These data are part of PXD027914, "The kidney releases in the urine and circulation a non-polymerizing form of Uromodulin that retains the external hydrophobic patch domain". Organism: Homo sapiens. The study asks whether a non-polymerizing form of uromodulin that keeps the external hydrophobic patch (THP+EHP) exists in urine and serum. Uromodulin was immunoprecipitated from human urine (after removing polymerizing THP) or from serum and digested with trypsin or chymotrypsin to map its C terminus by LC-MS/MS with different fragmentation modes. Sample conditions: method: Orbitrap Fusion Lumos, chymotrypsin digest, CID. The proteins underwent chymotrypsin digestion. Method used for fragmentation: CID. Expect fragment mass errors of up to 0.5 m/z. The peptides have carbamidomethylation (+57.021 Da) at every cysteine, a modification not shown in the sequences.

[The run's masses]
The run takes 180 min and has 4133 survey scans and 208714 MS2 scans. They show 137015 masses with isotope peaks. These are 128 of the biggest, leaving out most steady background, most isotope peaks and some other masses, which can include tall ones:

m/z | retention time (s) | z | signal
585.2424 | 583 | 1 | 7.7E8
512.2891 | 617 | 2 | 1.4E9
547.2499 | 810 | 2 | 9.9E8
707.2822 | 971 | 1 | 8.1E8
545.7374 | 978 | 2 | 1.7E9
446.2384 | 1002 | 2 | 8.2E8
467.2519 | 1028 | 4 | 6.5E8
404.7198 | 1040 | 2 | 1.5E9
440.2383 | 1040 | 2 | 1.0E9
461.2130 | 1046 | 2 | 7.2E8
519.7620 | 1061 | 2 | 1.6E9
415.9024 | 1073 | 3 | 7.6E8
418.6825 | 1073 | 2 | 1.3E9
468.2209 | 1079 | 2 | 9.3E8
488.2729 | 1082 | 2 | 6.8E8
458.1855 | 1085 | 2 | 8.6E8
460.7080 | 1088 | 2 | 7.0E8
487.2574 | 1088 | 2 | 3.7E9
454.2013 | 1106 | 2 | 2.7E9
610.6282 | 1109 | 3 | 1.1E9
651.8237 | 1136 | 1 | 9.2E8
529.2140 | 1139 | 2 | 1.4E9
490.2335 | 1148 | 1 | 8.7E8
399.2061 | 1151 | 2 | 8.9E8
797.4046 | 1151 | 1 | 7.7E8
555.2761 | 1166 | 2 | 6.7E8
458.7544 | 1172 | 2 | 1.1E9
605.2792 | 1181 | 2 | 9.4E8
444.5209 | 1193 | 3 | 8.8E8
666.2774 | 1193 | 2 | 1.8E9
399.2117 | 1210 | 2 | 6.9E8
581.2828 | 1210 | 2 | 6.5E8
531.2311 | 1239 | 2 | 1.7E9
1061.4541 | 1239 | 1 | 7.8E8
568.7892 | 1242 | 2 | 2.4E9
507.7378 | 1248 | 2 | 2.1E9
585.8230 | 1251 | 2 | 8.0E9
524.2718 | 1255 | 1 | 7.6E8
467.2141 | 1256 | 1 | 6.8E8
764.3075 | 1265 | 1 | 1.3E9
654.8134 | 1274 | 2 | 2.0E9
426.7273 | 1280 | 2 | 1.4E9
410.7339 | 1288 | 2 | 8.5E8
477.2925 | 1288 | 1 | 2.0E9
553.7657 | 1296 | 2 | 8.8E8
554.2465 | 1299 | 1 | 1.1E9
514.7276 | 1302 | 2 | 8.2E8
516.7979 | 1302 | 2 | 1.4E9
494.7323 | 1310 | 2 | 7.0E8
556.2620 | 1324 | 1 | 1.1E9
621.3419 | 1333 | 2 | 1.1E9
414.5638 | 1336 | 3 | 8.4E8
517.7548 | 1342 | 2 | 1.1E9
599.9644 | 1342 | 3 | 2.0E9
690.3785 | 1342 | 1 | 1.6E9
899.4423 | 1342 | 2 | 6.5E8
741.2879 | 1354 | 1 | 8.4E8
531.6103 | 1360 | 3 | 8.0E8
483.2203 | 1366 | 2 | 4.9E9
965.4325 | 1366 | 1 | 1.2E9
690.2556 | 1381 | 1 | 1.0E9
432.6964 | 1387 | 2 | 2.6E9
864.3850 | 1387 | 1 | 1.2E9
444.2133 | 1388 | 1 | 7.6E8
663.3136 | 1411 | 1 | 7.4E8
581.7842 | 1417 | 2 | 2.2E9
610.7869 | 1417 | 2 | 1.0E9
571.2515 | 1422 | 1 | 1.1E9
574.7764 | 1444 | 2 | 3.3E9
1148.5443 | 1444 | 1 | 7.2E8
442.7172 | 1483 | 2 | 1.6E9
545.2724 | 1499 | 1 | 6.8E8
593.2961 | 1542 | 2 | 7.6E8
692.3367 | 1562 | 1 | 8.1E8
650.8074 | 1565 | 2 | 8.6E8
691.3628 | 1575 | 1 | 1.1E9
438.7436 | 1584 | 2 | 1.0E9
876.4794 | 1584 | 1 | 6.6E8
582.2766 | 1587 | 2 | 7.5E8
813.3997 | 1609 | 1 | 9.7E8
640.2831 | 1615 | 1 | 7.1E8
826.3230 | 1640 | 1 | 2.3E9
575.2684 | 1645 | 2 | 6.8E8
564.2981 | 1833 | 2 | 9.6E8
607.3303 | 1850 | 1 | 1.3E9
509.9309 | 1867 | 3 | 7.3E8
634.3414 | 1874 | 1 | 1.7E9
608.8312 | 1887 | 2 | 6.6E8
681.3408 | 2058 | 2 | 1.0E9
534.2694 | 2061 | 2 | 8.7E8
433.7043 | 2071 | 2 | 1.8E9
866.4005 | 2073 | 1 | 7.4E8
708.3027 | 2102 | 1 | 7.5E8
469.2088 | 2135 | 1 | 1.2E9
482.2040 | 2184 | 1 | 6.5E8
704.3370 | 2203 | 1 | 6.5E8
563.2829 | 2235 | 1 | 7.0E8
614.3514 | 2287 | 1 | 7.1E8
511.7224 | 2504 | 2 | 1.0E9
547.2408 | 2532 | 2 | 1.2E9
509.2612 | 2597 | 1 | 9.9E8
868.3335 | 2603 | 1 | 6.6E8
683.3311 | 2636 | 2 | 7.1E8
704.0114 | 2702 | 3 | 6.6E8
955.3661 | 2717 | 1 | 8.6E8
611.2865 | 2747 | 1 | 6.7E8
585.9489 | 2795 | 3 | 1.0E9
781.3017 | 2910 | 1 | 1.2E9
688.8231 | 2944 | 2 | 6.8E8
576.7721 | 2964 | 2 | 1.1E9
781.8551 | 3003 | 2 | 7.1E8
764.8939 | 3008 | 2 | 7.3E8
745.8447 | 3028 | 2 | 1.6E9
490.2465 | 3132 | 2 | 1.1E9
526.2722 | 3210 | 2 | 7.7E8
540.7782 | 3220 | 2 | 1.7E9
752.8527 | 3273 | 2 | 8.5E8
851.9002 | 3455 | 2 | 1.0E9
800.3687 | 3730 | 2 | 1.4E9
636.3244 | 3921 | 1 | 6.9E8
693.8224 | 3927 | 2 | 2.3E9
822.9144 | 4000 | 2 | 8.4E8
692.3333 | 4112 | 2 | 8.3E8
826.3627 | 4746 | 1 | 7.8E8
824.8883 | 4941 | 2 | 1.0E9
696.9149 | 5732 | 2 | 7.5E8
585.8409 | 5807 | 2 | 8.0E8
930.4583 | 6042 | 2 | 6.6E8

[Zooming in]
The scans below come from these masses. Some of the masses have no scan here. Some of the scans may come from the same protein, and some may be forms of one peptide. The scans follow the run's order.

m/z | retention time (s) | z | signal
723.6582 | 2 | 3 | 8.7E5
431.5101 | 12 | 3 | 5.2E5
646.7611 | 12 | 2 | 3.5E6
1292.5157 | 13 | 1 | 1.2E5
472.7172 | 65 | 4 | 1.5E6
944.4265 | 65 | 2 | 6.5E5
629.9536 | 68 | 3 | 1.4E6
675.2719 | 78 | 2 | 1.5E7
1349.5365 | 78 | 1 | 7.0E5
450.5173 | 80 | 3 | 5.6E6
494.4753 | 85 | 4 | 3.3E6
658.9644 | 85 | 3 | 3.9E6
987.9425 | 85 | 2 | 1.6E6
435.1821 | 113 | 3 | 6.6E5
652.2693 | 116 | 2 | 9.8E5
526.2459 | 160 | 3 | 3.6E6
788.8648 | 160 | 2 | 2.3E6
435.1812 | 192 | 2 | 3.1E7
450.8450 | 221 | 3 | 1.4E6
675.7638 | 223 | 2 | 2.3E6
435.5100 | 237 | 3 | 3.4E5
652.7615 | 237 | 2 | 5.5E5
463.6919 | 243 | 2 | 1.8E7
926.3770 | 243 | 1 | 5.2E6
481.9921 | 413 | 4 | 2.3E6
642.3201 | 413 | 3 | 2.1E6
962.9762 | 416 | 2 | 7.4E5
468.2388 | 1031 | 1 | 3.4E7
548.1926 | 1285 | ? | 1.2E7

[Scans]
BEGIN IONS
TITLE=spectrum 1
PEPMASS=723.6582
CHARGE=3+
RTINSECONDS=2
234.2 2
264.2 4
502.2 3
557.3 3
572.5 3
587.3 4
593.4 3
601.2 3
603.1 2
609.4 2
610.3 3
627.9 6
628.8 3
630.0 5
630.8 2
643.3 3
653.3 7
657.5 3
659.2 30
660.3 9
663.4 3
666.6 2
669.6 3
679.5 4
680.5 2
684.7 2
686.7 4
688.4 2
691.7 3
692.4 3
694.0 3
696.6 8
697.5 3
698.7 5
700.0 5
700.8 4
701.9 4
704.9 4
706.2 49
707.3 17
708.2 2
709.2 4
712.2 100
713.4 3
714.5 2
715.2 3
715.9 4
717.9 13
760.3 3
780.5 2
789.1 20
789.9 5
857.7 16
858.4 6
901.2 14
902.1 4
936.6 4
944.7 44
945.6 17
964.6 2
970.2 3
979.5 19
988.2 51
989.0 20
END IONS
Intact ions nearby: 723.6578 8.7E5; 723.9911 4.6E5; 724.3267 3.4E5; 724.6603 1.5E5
Peptide matches:
#1 GHSSSHGQHGSGSGRSSSRGPY	very strong, 99%
Fragment annotation: y13++ (627.9), y16++ (789.1), y17++ (857.7), y18++ (901.2), y19++ (944.7), y20++ (988.2), y20+++ (659.2), precursor-H2O+++ (717.9)

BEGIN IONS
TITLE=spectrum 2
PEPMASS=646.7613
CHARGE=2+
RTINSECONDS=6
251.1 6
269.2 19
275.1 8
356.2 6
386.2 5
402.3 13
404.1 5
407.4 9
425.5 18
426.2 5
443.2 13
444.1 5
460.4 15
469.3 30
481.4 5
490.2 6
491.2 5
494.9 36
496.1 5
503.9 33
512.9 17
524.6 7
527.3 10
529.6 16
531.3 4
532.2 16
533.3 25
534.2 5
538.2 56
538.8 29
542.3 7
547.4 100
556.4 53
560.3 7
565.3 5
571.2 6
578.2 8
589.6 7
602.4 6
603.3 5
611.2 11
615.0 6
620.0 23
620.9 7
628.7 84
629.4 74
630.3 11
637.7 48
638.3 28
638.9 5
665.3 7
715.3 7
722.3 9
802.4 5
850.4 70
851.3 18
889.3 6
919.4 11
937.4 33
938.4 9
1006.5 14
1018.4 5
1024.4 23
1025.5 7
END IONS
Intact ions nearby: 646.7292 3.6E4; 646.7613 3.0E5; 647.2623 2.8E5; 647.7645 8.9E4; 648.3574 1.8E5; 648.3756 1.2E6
Peptide matches:
#1 HHESSSGQSSSY	very strong, 99%
Fragment annotation: y2 (269.2), y3 (356.2), y4 (443.2), y5 (571.2), y7 (715.3), y8 (802.4), y9 (889.3), y10 (1018.4), b2 (275.1), b3 (404.1), b4 (491.2), b5 (578.2), b6 (665.3), b7 (722.3), b8 (850.4), b9 (937.4), b9++ (469.3), b10 (1024.4), b10++ (512.9), b11++ (556.4), y2-H2O (251.1), y6-NH3 (611.2), b3-H2O (386.2), b5-H2O (560.3), b9-H2O (919.4), b10-H2O (1006.5), precursor-H2O++ (637.7), y4 13C (444.1), b8 13C (851.3), b9 13C (938.4), b10 13C (1025.5)

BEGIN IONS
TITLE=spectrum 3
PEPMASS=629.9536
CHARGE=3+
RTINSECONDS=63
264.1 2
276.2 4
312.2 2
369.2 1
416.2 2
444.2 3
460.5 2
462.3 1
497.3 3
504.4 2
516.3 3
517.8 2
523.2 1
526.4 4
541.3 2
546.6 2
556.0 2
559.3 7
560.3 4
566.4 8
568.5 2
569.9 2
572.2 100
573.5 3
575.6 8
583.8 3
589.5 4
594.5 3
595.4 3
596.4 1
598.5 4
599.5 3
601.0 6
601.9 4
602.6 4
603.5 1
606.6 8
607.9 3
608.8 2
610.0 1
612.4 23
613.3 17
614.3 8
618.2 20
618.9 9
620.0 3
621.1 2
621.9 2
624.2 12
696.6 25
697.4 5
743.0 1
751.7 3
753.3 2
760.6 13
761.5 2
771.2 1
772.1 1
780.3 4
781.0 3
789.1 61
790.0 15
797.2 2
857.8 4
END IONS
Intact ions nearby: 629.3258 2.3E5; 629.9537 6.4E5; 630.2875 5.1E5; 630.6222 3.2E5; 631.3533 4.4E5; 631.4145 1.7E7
Peptide matches:
#1 SSHGQHGSGSGRSSSRGPY	strong, 90%
Fragment annotation: y7 (753.3), y11++ (556.0), y14++ (696.6), y15++ (760.6), y16++ (789.1), y17+++ (572.2), b5 (497.3), y13-H2O++ (618.9), precursor-H2O+++ (624.2)

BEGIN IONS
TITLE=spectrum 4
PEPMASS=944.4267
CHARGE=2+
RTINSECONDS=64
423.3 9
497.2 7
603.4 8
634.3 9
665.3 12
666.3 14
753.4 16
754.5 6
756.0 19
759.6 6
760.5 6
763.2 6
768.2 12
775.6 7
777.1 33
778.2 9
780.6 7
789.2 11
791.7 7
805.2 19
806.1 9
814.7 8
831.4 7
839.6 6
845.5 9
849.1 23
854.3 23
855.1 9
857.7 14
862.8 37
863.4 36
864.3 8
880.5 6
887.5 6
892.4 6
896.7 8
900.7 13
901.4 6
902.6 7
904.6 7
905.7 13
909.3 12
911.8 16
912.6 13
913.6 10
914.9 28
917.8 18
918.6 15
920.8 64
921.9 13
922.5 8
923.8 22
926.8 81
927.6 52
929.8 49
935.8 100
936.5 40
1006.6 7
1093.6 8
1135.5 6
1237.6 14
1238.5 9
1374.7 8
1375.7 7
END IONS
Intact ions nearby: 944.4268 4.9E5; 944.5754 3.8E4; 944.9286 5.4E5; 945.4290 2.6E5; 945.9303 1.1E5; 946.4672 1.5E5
Same neutral mass as scan 3, at another charge and at about the same time. Shared peaks include that scan's b5, y7 and y16++.
Peptide matches:
#1 SSHGQHGSGSGRSSSRGPY	very strong, 99%
Fragment annotation: y6 (666.3), y7 (753.4), y8 (909.3), y16++ (789.2), y17++ (857.7), b5 (497.2), b6 (634.3), b10 (922.5), b12 (1135.5), b16++ (777.1), y8-NH3 (892.4), y11-NH3 (1093.6), y13-NH3 (1237.6), y14-NH3 (1374.7), precursor-H2O++ (935.8), y7 13C (754.5), y13-NH3 13C (1238.5), y14-NH3 13C (1375.7)

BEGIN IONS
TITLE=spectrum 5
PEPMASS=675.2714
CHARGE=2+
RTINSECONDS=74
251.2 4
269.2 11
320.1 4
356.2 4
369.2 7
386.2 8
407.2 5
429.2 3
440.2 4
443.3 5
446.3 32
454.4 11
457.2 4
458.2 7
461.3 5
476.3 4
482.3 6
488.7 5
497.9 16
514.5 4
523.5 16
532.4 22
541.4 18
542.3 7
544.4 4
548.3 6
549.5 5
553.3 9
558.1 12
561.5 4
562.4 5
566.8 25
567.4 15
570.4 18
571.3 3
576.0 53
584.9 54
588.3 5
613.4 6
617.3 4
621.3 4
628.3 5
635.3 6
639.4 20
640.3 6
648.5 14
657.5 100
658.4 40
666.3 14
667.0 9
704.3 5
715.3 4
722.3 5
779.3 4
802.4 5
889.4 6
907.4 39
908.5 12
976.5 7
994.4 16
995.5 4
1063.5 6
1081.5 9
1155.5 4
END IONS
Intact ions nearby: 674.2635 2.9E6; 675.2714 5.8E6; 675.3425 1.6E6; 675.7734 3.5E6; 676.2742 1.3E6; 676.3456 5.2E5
Compared with scan 2, the neutral mass is about 57.02 Da heavier. Shared peaks include that scan's y2, y3, y7 and y8. Moved by the same mass: scan 2's b3 to 461.3 (b4 here), b4 to 548.3 (b5 here), b5 to 635.3 (b6 here), b6 to 722.3 (b7 here), b7 to 779.3 (b8 here).
Peptide matches:
#1 GHHESSSGQSSSY	very strong, 99%
Fragment annotation: y2 (269.2), y3 (356.2), y6 (628.3), y7 (715.3), y8 (802.4), y11 (1155.5), b4 (461.3), b5 (548.3), b6 (635.3), b7 (722.3), b8 (779.3), b9 (907.4), b9++ (454.4), b10 (994.4), b10++ (497.9), b11 (1081.5), b11++ (541.4), b12++ (584.9), y2-H2O (251.2), y5-H2O (553.3), b6-H2O (617.3), b7-H2O (704.3), b10-H2O (976.5), b11-H2O (1063.5), b12-H2O++ (576.0), precursor-H2O++ (666.3), b9 13C (908.5), b10 13C (995.5)

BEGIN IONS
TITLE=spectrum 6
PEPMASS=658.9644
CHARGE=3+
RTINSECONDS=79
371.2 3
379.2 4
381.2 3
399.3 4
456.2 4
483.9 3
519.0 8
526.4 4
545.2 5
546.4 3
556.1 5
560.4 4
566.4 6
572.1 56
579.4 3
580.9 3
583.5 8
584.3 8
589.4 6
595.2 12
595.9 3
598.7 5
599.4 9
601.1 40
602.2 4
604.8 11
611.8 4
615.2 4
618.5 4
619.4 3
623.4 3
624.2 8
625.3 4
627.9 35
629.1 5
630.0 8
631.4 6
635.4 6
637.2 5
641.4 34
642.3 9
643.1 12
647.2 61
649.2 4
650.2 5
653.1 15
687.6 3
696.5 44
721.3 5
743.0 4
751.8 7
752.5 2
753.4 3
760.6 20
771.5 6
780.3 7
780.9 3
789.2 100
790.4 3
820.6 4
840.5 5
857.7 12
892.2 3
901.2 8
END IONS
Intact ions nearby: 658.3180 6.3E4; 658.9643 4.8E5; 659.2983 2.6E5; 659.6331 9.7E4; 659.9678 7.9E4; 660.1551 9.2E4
Against scan 3, the neutral mass is about 87.03 Da heavier. The peaks in common include that scan's y7, y14++, y15++, y16++ and y17+++. Shifted by that mass, divided by the ion's charge: scan 3's b5 to 584.3 (b6 here), y11++ to 599.4 (y12++ here).
Peptide matches:
#1 SSSHGQHGSGSGRSSSRGPY	very strong, 99%
Fragment annotation: y5 (579.4), y7 (753.4), y12++ (599.4), y13++ (627.9), y14++ (696.5), y15++ (760.6), y16++ (789.2), y17++ (857.7), y17+++ (572.1), y18++ (901.2), y18+++ (601.1), y19+++ (630.0), b4 (399.3), b5 (456.2), b6 (584.3), b7 (721.3), precursor-H2O+++ (653.1)

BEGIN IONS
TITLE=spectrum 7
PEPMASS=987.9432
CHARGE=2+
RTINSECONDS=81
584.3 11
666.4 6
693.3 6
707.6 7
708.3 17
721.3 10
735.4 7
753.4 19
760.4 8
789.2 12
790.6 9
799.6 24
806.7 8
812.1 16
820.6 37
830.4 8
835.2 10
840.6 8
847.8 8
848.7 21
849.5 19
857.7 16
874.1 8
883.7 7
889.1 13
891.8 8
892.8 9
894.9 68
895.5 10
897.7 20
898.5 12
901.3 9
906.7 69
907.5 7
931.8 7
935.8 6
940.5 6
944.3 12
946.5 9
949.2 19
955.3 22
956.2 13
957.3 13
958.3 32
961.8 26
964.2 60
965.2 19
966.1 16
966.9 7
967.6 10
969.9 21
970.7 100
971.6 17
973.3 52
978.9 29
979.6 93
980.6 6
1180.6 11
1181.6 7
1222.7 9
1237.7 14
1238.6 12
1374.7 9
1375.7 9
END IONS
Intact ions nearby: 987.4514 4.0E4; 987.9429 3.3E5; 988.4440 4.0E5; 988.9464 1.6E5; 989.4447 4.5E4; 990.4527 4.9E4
The same neutral mass as scan 6, in a different charge state and at about the same time. Recurring here: scan 6's b6, b7 and y7.
Peptide matches:
#1 SSSHGQHGSGSGRSSSRGPY	very strong, 99%
Fragment annotation: y6 (666.4), y7 (753.4), b6 (584.3), b7 (721.3), b13 (1222.7), b17++ (820.6), y7-H2O (735.4), a7 (693.3), b8-H2O or y15++ (760.4), precursor-H2O++ (978.9)

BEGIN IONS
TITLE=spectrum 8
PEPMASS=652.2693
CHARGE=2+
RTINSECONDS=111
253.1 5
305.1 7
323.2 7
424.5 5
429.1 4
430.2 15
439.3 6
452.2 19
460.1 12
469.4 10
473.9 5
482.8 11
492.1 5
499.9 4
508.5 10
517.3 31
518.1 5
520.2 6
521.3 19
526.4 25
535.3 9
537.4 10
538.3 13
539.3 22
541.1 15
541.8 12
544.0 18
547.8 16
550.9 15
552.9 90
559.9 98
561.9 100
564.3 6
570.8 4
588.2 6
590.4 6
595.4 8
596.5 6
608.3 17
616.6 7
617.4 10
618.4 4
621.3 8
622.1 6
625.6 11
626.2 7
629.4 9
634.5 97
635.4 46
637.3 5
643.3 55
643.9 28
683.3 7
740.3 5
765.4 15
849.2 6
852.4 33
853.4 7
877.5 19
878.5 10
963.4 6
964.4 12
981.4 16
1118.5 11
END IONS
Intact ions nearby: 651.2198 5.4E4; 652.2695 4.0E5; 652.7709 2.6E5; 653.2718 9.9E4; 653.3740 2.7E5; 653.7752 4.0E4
Peptide matches:
#1 GQHESGSGHSSAY	very strong, 99%
Fragment annotation: y2 (253.1), y5 (564.3), y6 (621.3), y8 (765.4), y9 (852.4), y10 (981.4), y11 (1118.5), y11++ (559.9), b3 (323.2), b4 (452.2), b5 (539.3), b7 (683.3), b8 (740.3), b9 (877.5), b10 (964.4), b11++ (526.4), b12++ (561.9), y10-H2O (963.4), y11-H2O++ (550.9), b3-H2O (305.1), b5-H2O (521.3), precursor-H2O++ (643.3), y9 13C (853.4), b9 13C (878.5)

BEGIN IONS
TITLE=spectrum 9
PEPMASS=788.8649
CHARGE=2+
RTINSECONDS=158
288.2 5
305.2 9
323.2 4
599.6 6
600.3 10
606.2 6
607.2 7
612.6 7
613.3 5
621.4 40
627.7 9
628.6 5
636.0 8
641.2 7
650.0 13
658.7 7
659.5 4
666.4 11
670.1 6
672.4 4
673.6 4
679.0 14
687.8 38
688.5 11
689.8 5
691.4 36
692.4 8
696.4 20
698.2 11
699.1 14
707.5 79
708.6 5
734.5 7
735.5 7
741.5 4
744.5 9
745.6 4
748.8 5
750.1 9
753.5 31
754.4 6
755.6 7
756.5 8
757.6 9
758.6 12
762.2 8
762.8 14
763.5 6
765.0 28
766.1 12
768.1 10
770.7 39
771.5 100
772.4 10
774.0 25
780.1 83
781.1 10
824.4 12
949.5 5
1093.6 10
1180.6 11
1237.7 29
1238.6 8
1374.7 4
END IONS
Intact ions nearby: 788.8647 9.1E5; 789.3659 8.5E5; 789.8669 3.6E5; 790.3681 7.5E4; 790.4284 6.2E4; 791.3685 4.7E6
Compared with scan 4, the neutral mass is about 311.12 Da lighter. Shared peaks include scan 4's y6 and y7. Moved by the same mass, divided by the ion's charge: that scan's b6 to 323.2 (b3 here), b12 to 824.4 (b9 here), b16++ to 621.4 (b13++ here).
Peptide matches:
#1 GQHGSGSGRSSSRGPY	very strong, 99%
Fragment annotation: y6 (666.4), y7 (753.5), y12++ (599.6), y14++ (696.4), b3 (323.2), b9 (824.4), b13++ (621.4), b14++ (650.0), y7-H2O (735.5), y9-NH3 (949.5), y11-NH3 (1093.6), y12-NH3 (1180.6), y13-NH3 (1237.7), y14-NH3 (1374.7), b3-H2O (305.2), precursor-H2O++ (780.1), y7 13C (754.4), y13-NH3 13C (1238.6)

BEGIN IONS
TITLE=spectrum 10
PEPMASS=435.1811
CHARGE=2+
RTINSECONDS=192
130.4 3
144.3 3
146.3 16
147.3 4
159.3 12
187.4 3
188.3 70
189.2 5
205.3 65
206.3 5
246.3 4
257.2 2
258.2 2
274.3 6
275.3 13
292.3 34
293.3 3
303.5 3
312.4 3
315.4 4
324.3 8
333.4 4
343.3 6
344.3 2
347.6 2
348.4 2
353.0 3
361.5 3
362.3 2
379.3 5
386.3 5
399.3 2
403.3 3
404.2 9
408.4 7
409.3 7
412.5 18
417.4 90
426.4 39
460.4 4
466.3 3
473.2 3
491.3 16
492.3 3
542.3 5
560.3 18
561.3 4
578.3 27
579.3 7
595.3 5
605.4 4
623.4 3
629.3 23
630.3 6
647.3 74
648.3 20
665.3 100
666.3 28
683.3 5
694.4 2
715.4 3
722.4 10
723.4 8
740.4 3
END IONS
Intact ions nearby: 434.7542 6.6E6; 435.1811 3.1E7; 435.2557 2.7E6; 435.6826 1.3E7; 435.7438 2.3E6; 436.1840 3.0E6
Peptide matches:
#1 HHESSSW	very strong, 99%
Fragment annotation: y1 (205.3), y2 (292.3), y3 (379.3), y4 (466.3), y5 (595.3), b2 (275.3), b3 (404.2), b4 (491.3), b5 (578.3), b6 (665.3), y2-H2O (274.3), b2-H2O (257.2), b3-H2O (386.3), b4-H2O (473.2), b5-H2O (560.3), b6-H2O (647.3), precursor-H2O++ (426.4), imm(W) (159.3), b4 13C (492.3), b5-H2O 13C (561.3), b5 13C (579.3), b6-H2O 13C (648.3), b6 13C (666.3)

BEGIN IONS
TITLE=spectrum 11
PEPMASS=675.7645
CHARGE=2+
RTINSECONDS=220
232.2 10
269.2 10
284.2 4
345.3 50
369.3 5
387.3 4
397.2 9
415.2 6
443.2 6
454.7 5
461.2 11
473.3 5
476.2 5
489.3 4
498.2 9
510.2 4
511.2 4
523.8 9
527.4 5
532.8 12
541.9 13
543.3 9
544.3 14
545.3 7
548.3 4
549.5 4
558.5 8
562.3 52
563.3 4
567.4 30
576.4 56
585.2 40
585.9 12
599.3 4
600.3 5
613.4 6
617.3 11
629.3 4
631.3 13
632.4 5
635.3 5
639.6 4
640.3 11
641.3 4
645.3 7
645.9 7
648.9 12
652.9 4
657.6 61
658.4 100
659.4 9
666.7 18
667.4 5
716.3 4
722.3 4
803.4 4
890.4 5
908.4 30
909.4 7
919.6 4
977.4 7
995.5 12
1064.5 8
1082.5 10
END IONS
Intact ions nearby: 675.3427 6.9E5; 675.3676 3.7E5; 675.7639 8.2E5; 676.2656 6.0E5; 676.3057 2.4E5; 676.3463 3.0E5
Compared with scan 5, this peptide measures about 0.99 Da heavier. Shared peaks include that scan's b4, b5, b6, b7, b10++, b11++, b12++ and y2.
Peptide matches:
#1 GHHESSSGQ(+0.98)SSSY	very strong, 98%
Fragment annotation: y2 (269.2), y6 (629.3), y7 (716.3), y8 (803.4), b4 (461.2), b5 (548.3), b6 (635.3), b7 (722.3), b9 (908.4), b10 (995.5), b10++ (498.2), b11 (1082.5), b11++ (541.9), b12++ (585.2), b6-H2O (617.3), b10-H2O (977.4), b11-H2O (1064.5), precursor-H2O++ (666.7), b9 13C (909.4)

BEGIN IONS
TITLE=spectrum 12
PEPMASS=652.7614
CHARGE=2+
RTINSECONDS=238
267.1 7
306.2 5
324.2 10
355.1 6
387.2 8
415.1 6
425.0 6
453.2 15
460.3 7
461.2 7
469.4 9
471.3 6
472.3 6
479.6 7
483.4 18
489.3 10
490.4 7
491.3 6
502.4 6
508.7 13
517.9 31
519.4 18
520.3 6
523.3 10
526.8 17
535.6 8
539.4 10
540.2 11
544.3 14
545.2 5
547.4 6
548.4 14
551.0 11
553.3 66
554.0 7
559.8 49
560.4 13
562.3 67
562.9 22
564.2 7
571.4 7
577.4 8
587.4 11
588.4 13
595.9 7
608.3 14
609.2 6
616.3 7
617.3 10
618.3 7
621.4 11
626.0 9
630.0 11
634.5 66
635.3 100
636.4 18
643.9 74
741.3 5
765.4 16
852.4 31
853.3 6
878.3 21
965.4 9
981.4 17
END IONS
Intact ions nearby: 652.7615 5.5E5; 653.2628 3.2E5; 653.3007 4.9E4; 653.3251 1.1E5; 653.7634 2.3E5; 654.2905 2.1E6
Relative to scan 8, the neutral mass is about 0.98 Da heavier. The peaks in common include scan 8's b11++, b12++, y5, y6, y8, y9, y10 and y11++.
Peptide matches:
#1 GQ(+0.98)HESGSGHSSAY	strong, 95%
Fragment annotation: y5 (564.2), y6 (621.4), y8 (765.4), y9 (852.4), y10 (981.4), y11++ (559.8), b3 (324.2), b4 (453.2), b5 (540.2), b8 (741.3), b9 (878.3), b10 (965.4), b10++ (483.4), b11++ (526.8), b12++ (562.3), b3-H2O (306.2), b5-NH3 (523.3), precursor-H2O++ (643.9), y9 13C (853.3)

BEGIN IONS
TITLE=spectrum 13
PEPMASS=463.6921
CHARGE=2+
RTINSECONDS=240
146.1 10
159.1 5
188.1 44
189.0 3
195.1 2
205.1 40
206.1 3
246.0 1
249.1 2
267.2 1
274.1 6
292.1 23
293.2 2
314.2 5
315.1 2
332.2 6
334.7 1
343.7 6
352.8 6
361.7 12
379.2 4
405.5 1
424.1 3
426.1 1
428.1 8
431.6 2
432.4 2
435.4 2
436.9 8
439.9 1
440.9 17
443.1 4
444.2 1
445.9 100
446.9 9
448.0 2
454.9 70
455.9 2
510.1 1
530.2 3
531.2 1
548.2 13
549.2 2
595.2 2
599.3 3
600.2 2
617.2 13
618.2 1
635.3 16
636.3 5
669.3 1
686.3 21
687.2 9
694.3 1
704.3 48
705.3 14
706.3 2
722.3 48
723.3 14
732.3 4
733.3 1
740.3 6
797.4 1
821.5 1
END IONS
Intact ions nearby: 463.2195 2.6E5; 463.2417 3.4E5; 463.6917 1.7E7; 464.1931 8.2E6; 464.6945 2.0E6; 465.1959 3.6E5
Relative to scan 10, the neutral mass is about 57.02 Da heavier. Recurring here: scan 10's y1, y2 and y3. Shifted by that mass: that scan's b2 to 332.2 (b3 here), b4 to 548.2 (b5 here), b5 to 635.3 (b6 here), b6 to 722.3 (b7 here).
Peptide matches:
#1 GHHESSSW	strong, 95%
Fragment annotation: y1 (205.1), y2 (292.1), y3 (379.2), y6 (732.3), b3 (332.2), b5 (548.2), b6 (635.3), b7 (722.3), b7++ (361.7), y1-NH3 (188.1), y2-H2O (274.1), b3-H2O (314.2), b4-H2O (443.1), b5-H2O (530.2), b6-H2O (617.2), b7-H2O (704.3), precursor-H2O++ (454.9), imm(W) (159.1), b4-H2O 13C (444.2), b5-H2O 13C (531.2), b5 13C (549.2), b6-H2O 13C (618.2), b6 13C (636.3), b7-H2O 13C (705.3), b7 13C (723.3), y6 13C (733.3)

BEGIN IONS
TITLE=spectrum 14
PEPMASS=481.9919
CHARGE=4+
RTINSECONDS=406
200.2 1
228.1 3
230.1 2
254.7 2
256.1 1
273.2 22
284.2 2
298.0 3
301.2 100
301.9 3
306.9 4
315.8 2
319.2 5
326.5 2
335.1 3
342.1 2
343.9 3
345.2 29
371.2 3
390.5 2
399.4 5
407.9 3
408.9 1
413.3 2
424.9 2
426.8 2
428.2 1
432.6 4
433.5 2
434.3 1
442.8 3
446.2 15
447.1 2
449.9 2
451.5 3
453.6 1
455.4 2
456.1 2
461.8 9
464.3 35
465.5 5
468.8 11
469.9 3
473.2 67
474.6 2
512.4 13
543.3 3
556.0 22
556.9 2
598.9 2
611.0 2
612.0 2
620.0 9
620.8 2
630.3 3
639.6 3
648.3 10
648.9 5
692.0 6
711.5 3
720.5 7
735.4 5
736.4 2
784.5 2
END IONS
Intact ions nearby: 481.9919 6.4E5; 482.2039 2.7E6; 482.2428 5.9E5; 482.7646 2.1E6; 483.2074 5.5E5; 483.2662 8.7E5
Peptide matches:
#1 GRQGSGSGQSPSRGRHGSGL	very strong, 99%
Fragment annotation: y10++ (512.4), y11++ (556.0), y12++ (620.0), y13++ (648.3), y14++ (692.0), y14+++ (461.8), b4 (399.4), b6 (543.3), b7 (630.3)

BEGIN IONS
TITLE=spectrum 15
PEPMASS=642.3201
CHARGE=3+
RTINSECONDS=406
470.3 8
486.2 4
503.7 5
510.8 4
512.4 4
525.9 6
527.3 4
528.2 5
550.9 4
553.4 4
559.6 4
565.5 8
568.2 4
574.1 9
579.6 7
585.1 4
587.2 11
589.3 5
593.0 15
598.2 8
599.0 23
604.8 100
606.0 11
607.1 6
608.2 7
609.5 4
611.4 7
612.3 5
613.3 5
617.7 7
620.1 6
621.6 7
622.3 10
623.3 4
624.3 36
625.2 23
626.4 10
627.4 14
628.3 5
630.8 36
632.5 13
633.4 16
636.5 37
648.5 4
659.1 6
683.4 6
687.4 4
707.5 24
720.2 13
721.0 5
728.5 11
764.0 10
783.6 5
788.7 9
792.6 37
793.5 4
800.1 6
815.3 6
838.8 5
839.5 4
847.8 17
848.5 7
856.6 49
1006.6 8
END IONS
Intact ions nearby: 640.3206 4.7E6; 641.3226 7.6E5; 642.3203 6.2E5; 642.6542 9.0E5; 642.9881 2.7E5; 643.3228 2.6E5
Peptide matches:
#1 GRQGSGSGQSPSRGRHGSGL	very strong, 99%
Fragment annotation: y5 (470.3), y7 (683.4), y8 (839.5), y16++ (764.0), y17++ (792.6), y18++ (856.6), b5 (486.2), b8 (687.4), b9 (815.3), b15++ (728.5), b19+++ (599.0), y10-NH3 (1006.6), y15++ or b15-NH3++ (720.2), precursor-H2O+++ (636.5)

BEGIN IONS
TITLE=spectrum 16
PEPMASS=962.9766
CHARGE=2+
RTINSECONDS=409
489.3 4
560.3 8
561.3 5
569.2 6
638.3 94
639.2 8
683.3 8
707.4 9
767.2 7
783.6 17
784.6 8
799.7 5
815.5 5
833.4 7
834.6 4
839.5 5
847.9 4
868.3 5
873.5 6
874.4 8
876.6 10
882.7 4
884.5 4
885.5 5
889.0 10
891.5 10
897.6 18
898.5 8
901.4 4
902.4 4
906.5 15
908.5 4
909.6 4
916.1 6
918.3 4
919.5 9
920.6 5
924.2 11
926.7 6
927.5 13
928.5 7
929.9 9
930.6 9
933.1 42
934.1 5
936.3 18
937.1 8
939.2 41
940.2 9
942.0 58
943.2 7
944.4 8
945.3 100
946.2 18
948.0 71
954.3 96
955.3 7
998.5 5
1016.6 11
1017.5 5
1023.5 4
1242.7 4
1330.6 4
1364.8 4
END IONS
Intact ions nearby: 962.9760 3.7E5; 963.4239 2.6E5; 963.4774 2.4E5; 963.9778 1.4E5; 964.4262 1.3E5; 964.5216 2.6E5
Same neutral mass as scan 15, at another charge and at about the same time. The peaks in common include scan 15's b9, y7 and y8.
Peptide matches:
#1 GRQGSGSGQSPSRGRHGSGL	strong, 90%
Fragment annotation: y7 (683.3), y8 (839.5), y9 (926.7), y10 (1023.5), b9 (815.5), b10 (902.4), b13 (1242.7), b19++ (897.6), y9-H2O (908.5), y14-H2O (1364.8), y17-H2O++ (783.6), b10-H2O (884.5), b10-NH3 (885.5), a10 (874.4), precursor-H2O++ (954.3)

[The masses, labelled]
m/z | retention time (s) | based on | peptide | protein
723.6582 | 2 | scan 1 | GHSSSHGQHGSGSGRSSSRGPY | HRNR, a contaminant
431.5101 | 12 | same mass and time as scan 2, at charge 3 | HHESSSGQSSSY | HRNR, a contaminant
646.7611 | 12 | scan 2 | HHESSSGQSSSY | HRNR, a contaminant
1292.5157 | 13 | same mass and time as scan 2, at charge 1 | HHESSSGQSSSY | HRNR, a contaminant
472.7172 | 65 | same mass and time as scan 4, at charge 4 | SSHGQHGSGSGRSSSRGPY | HRNR, a contaminant
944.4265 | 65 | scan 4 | SSHGQHGSGSGRSSSRGPY | HRNR, a contaminant
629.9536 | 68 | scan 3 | SSHGQHGSGSGRSSSRGPY | HRNR, a contaminant
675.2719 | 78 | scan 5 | GHHESSSGQSSSY | HRNR, a contaminant
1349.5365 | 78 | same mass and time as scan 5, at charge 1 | GHHESSSGQSSSY | HRNR, a contaminant
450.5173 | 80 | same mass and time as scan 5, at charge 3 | GHHESSSGQSSSY | HRNR, a contaminant
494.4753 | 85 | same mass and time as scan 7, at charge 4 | SSSHGQHGSGSGRSSSRGPY | HRNR, a contaminant
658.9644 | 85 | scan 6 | SSSHGQHGSGSGRSSSRGPY | HRNR, a contaminant
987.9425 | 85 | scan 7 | SSSHGQHGSGSGRSSSRGPY | HRNR, a contaminant
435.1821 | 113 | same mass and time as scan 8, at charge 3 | GQHESGSGHSSAY | HRNR, a contaminant
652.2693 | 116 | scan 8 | GQHESGSGHSSAY | HRNR, a contaminant
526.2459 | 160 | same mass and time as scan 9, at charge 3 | GQHGSGSGRSSSRGPY | HRNR, a contaminant
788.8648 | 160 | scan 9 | GQHGSGSGRSSSRGPY | HRNR, a contaminant
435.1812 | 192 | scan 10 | HHESSSW | HRNR, a contaminant
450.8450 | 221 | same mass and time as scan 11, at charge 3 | GHHESSSGQ(+0.98)SSSY | HRNR, a contaminant
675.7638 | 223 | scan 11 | GHHESSSGQ(+0.98)SSSY | HRNR, a contaminant
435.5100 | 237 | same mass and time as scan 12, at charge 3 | GQ(+0.98)HESGSGHSSAY | HRNR, a contaminant
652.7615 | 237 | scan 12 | GQ(+0.98)HESGSGHSSAY | HRNR, a contaminant
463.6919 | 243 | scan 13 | GHHESSSW | HRNR, a contaminant
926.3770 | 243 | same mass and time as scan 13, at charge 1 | GHHESSSW | HRNR, a contaminant
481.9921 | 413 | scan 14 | GRQGSGSGQSPSRGRHGSGL | HRNR, a contaminant
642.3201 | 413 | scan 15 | GRQGSGSGQSPSRGRHGSGL | HRNR, a contaminant
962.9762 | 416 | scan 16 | GRQGSGSGQSPSRGRHGSGL | HRNR, a contaminant
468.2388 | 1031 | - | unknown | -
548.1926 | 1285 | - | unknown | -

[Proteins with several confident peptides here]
- Scans 1, 2, 3, 4, 5, 6, 7, 8, 9, 10, 11, 12, 13, 14, 15 and 16: 10 peptides of Hornerin (HRNR, Q86YZ3), a common contaminant. These scans cover residues 1168-1180, 1253-1274, 1285-1297, 1402-1409 and 1703-1722 of its 2850 residues.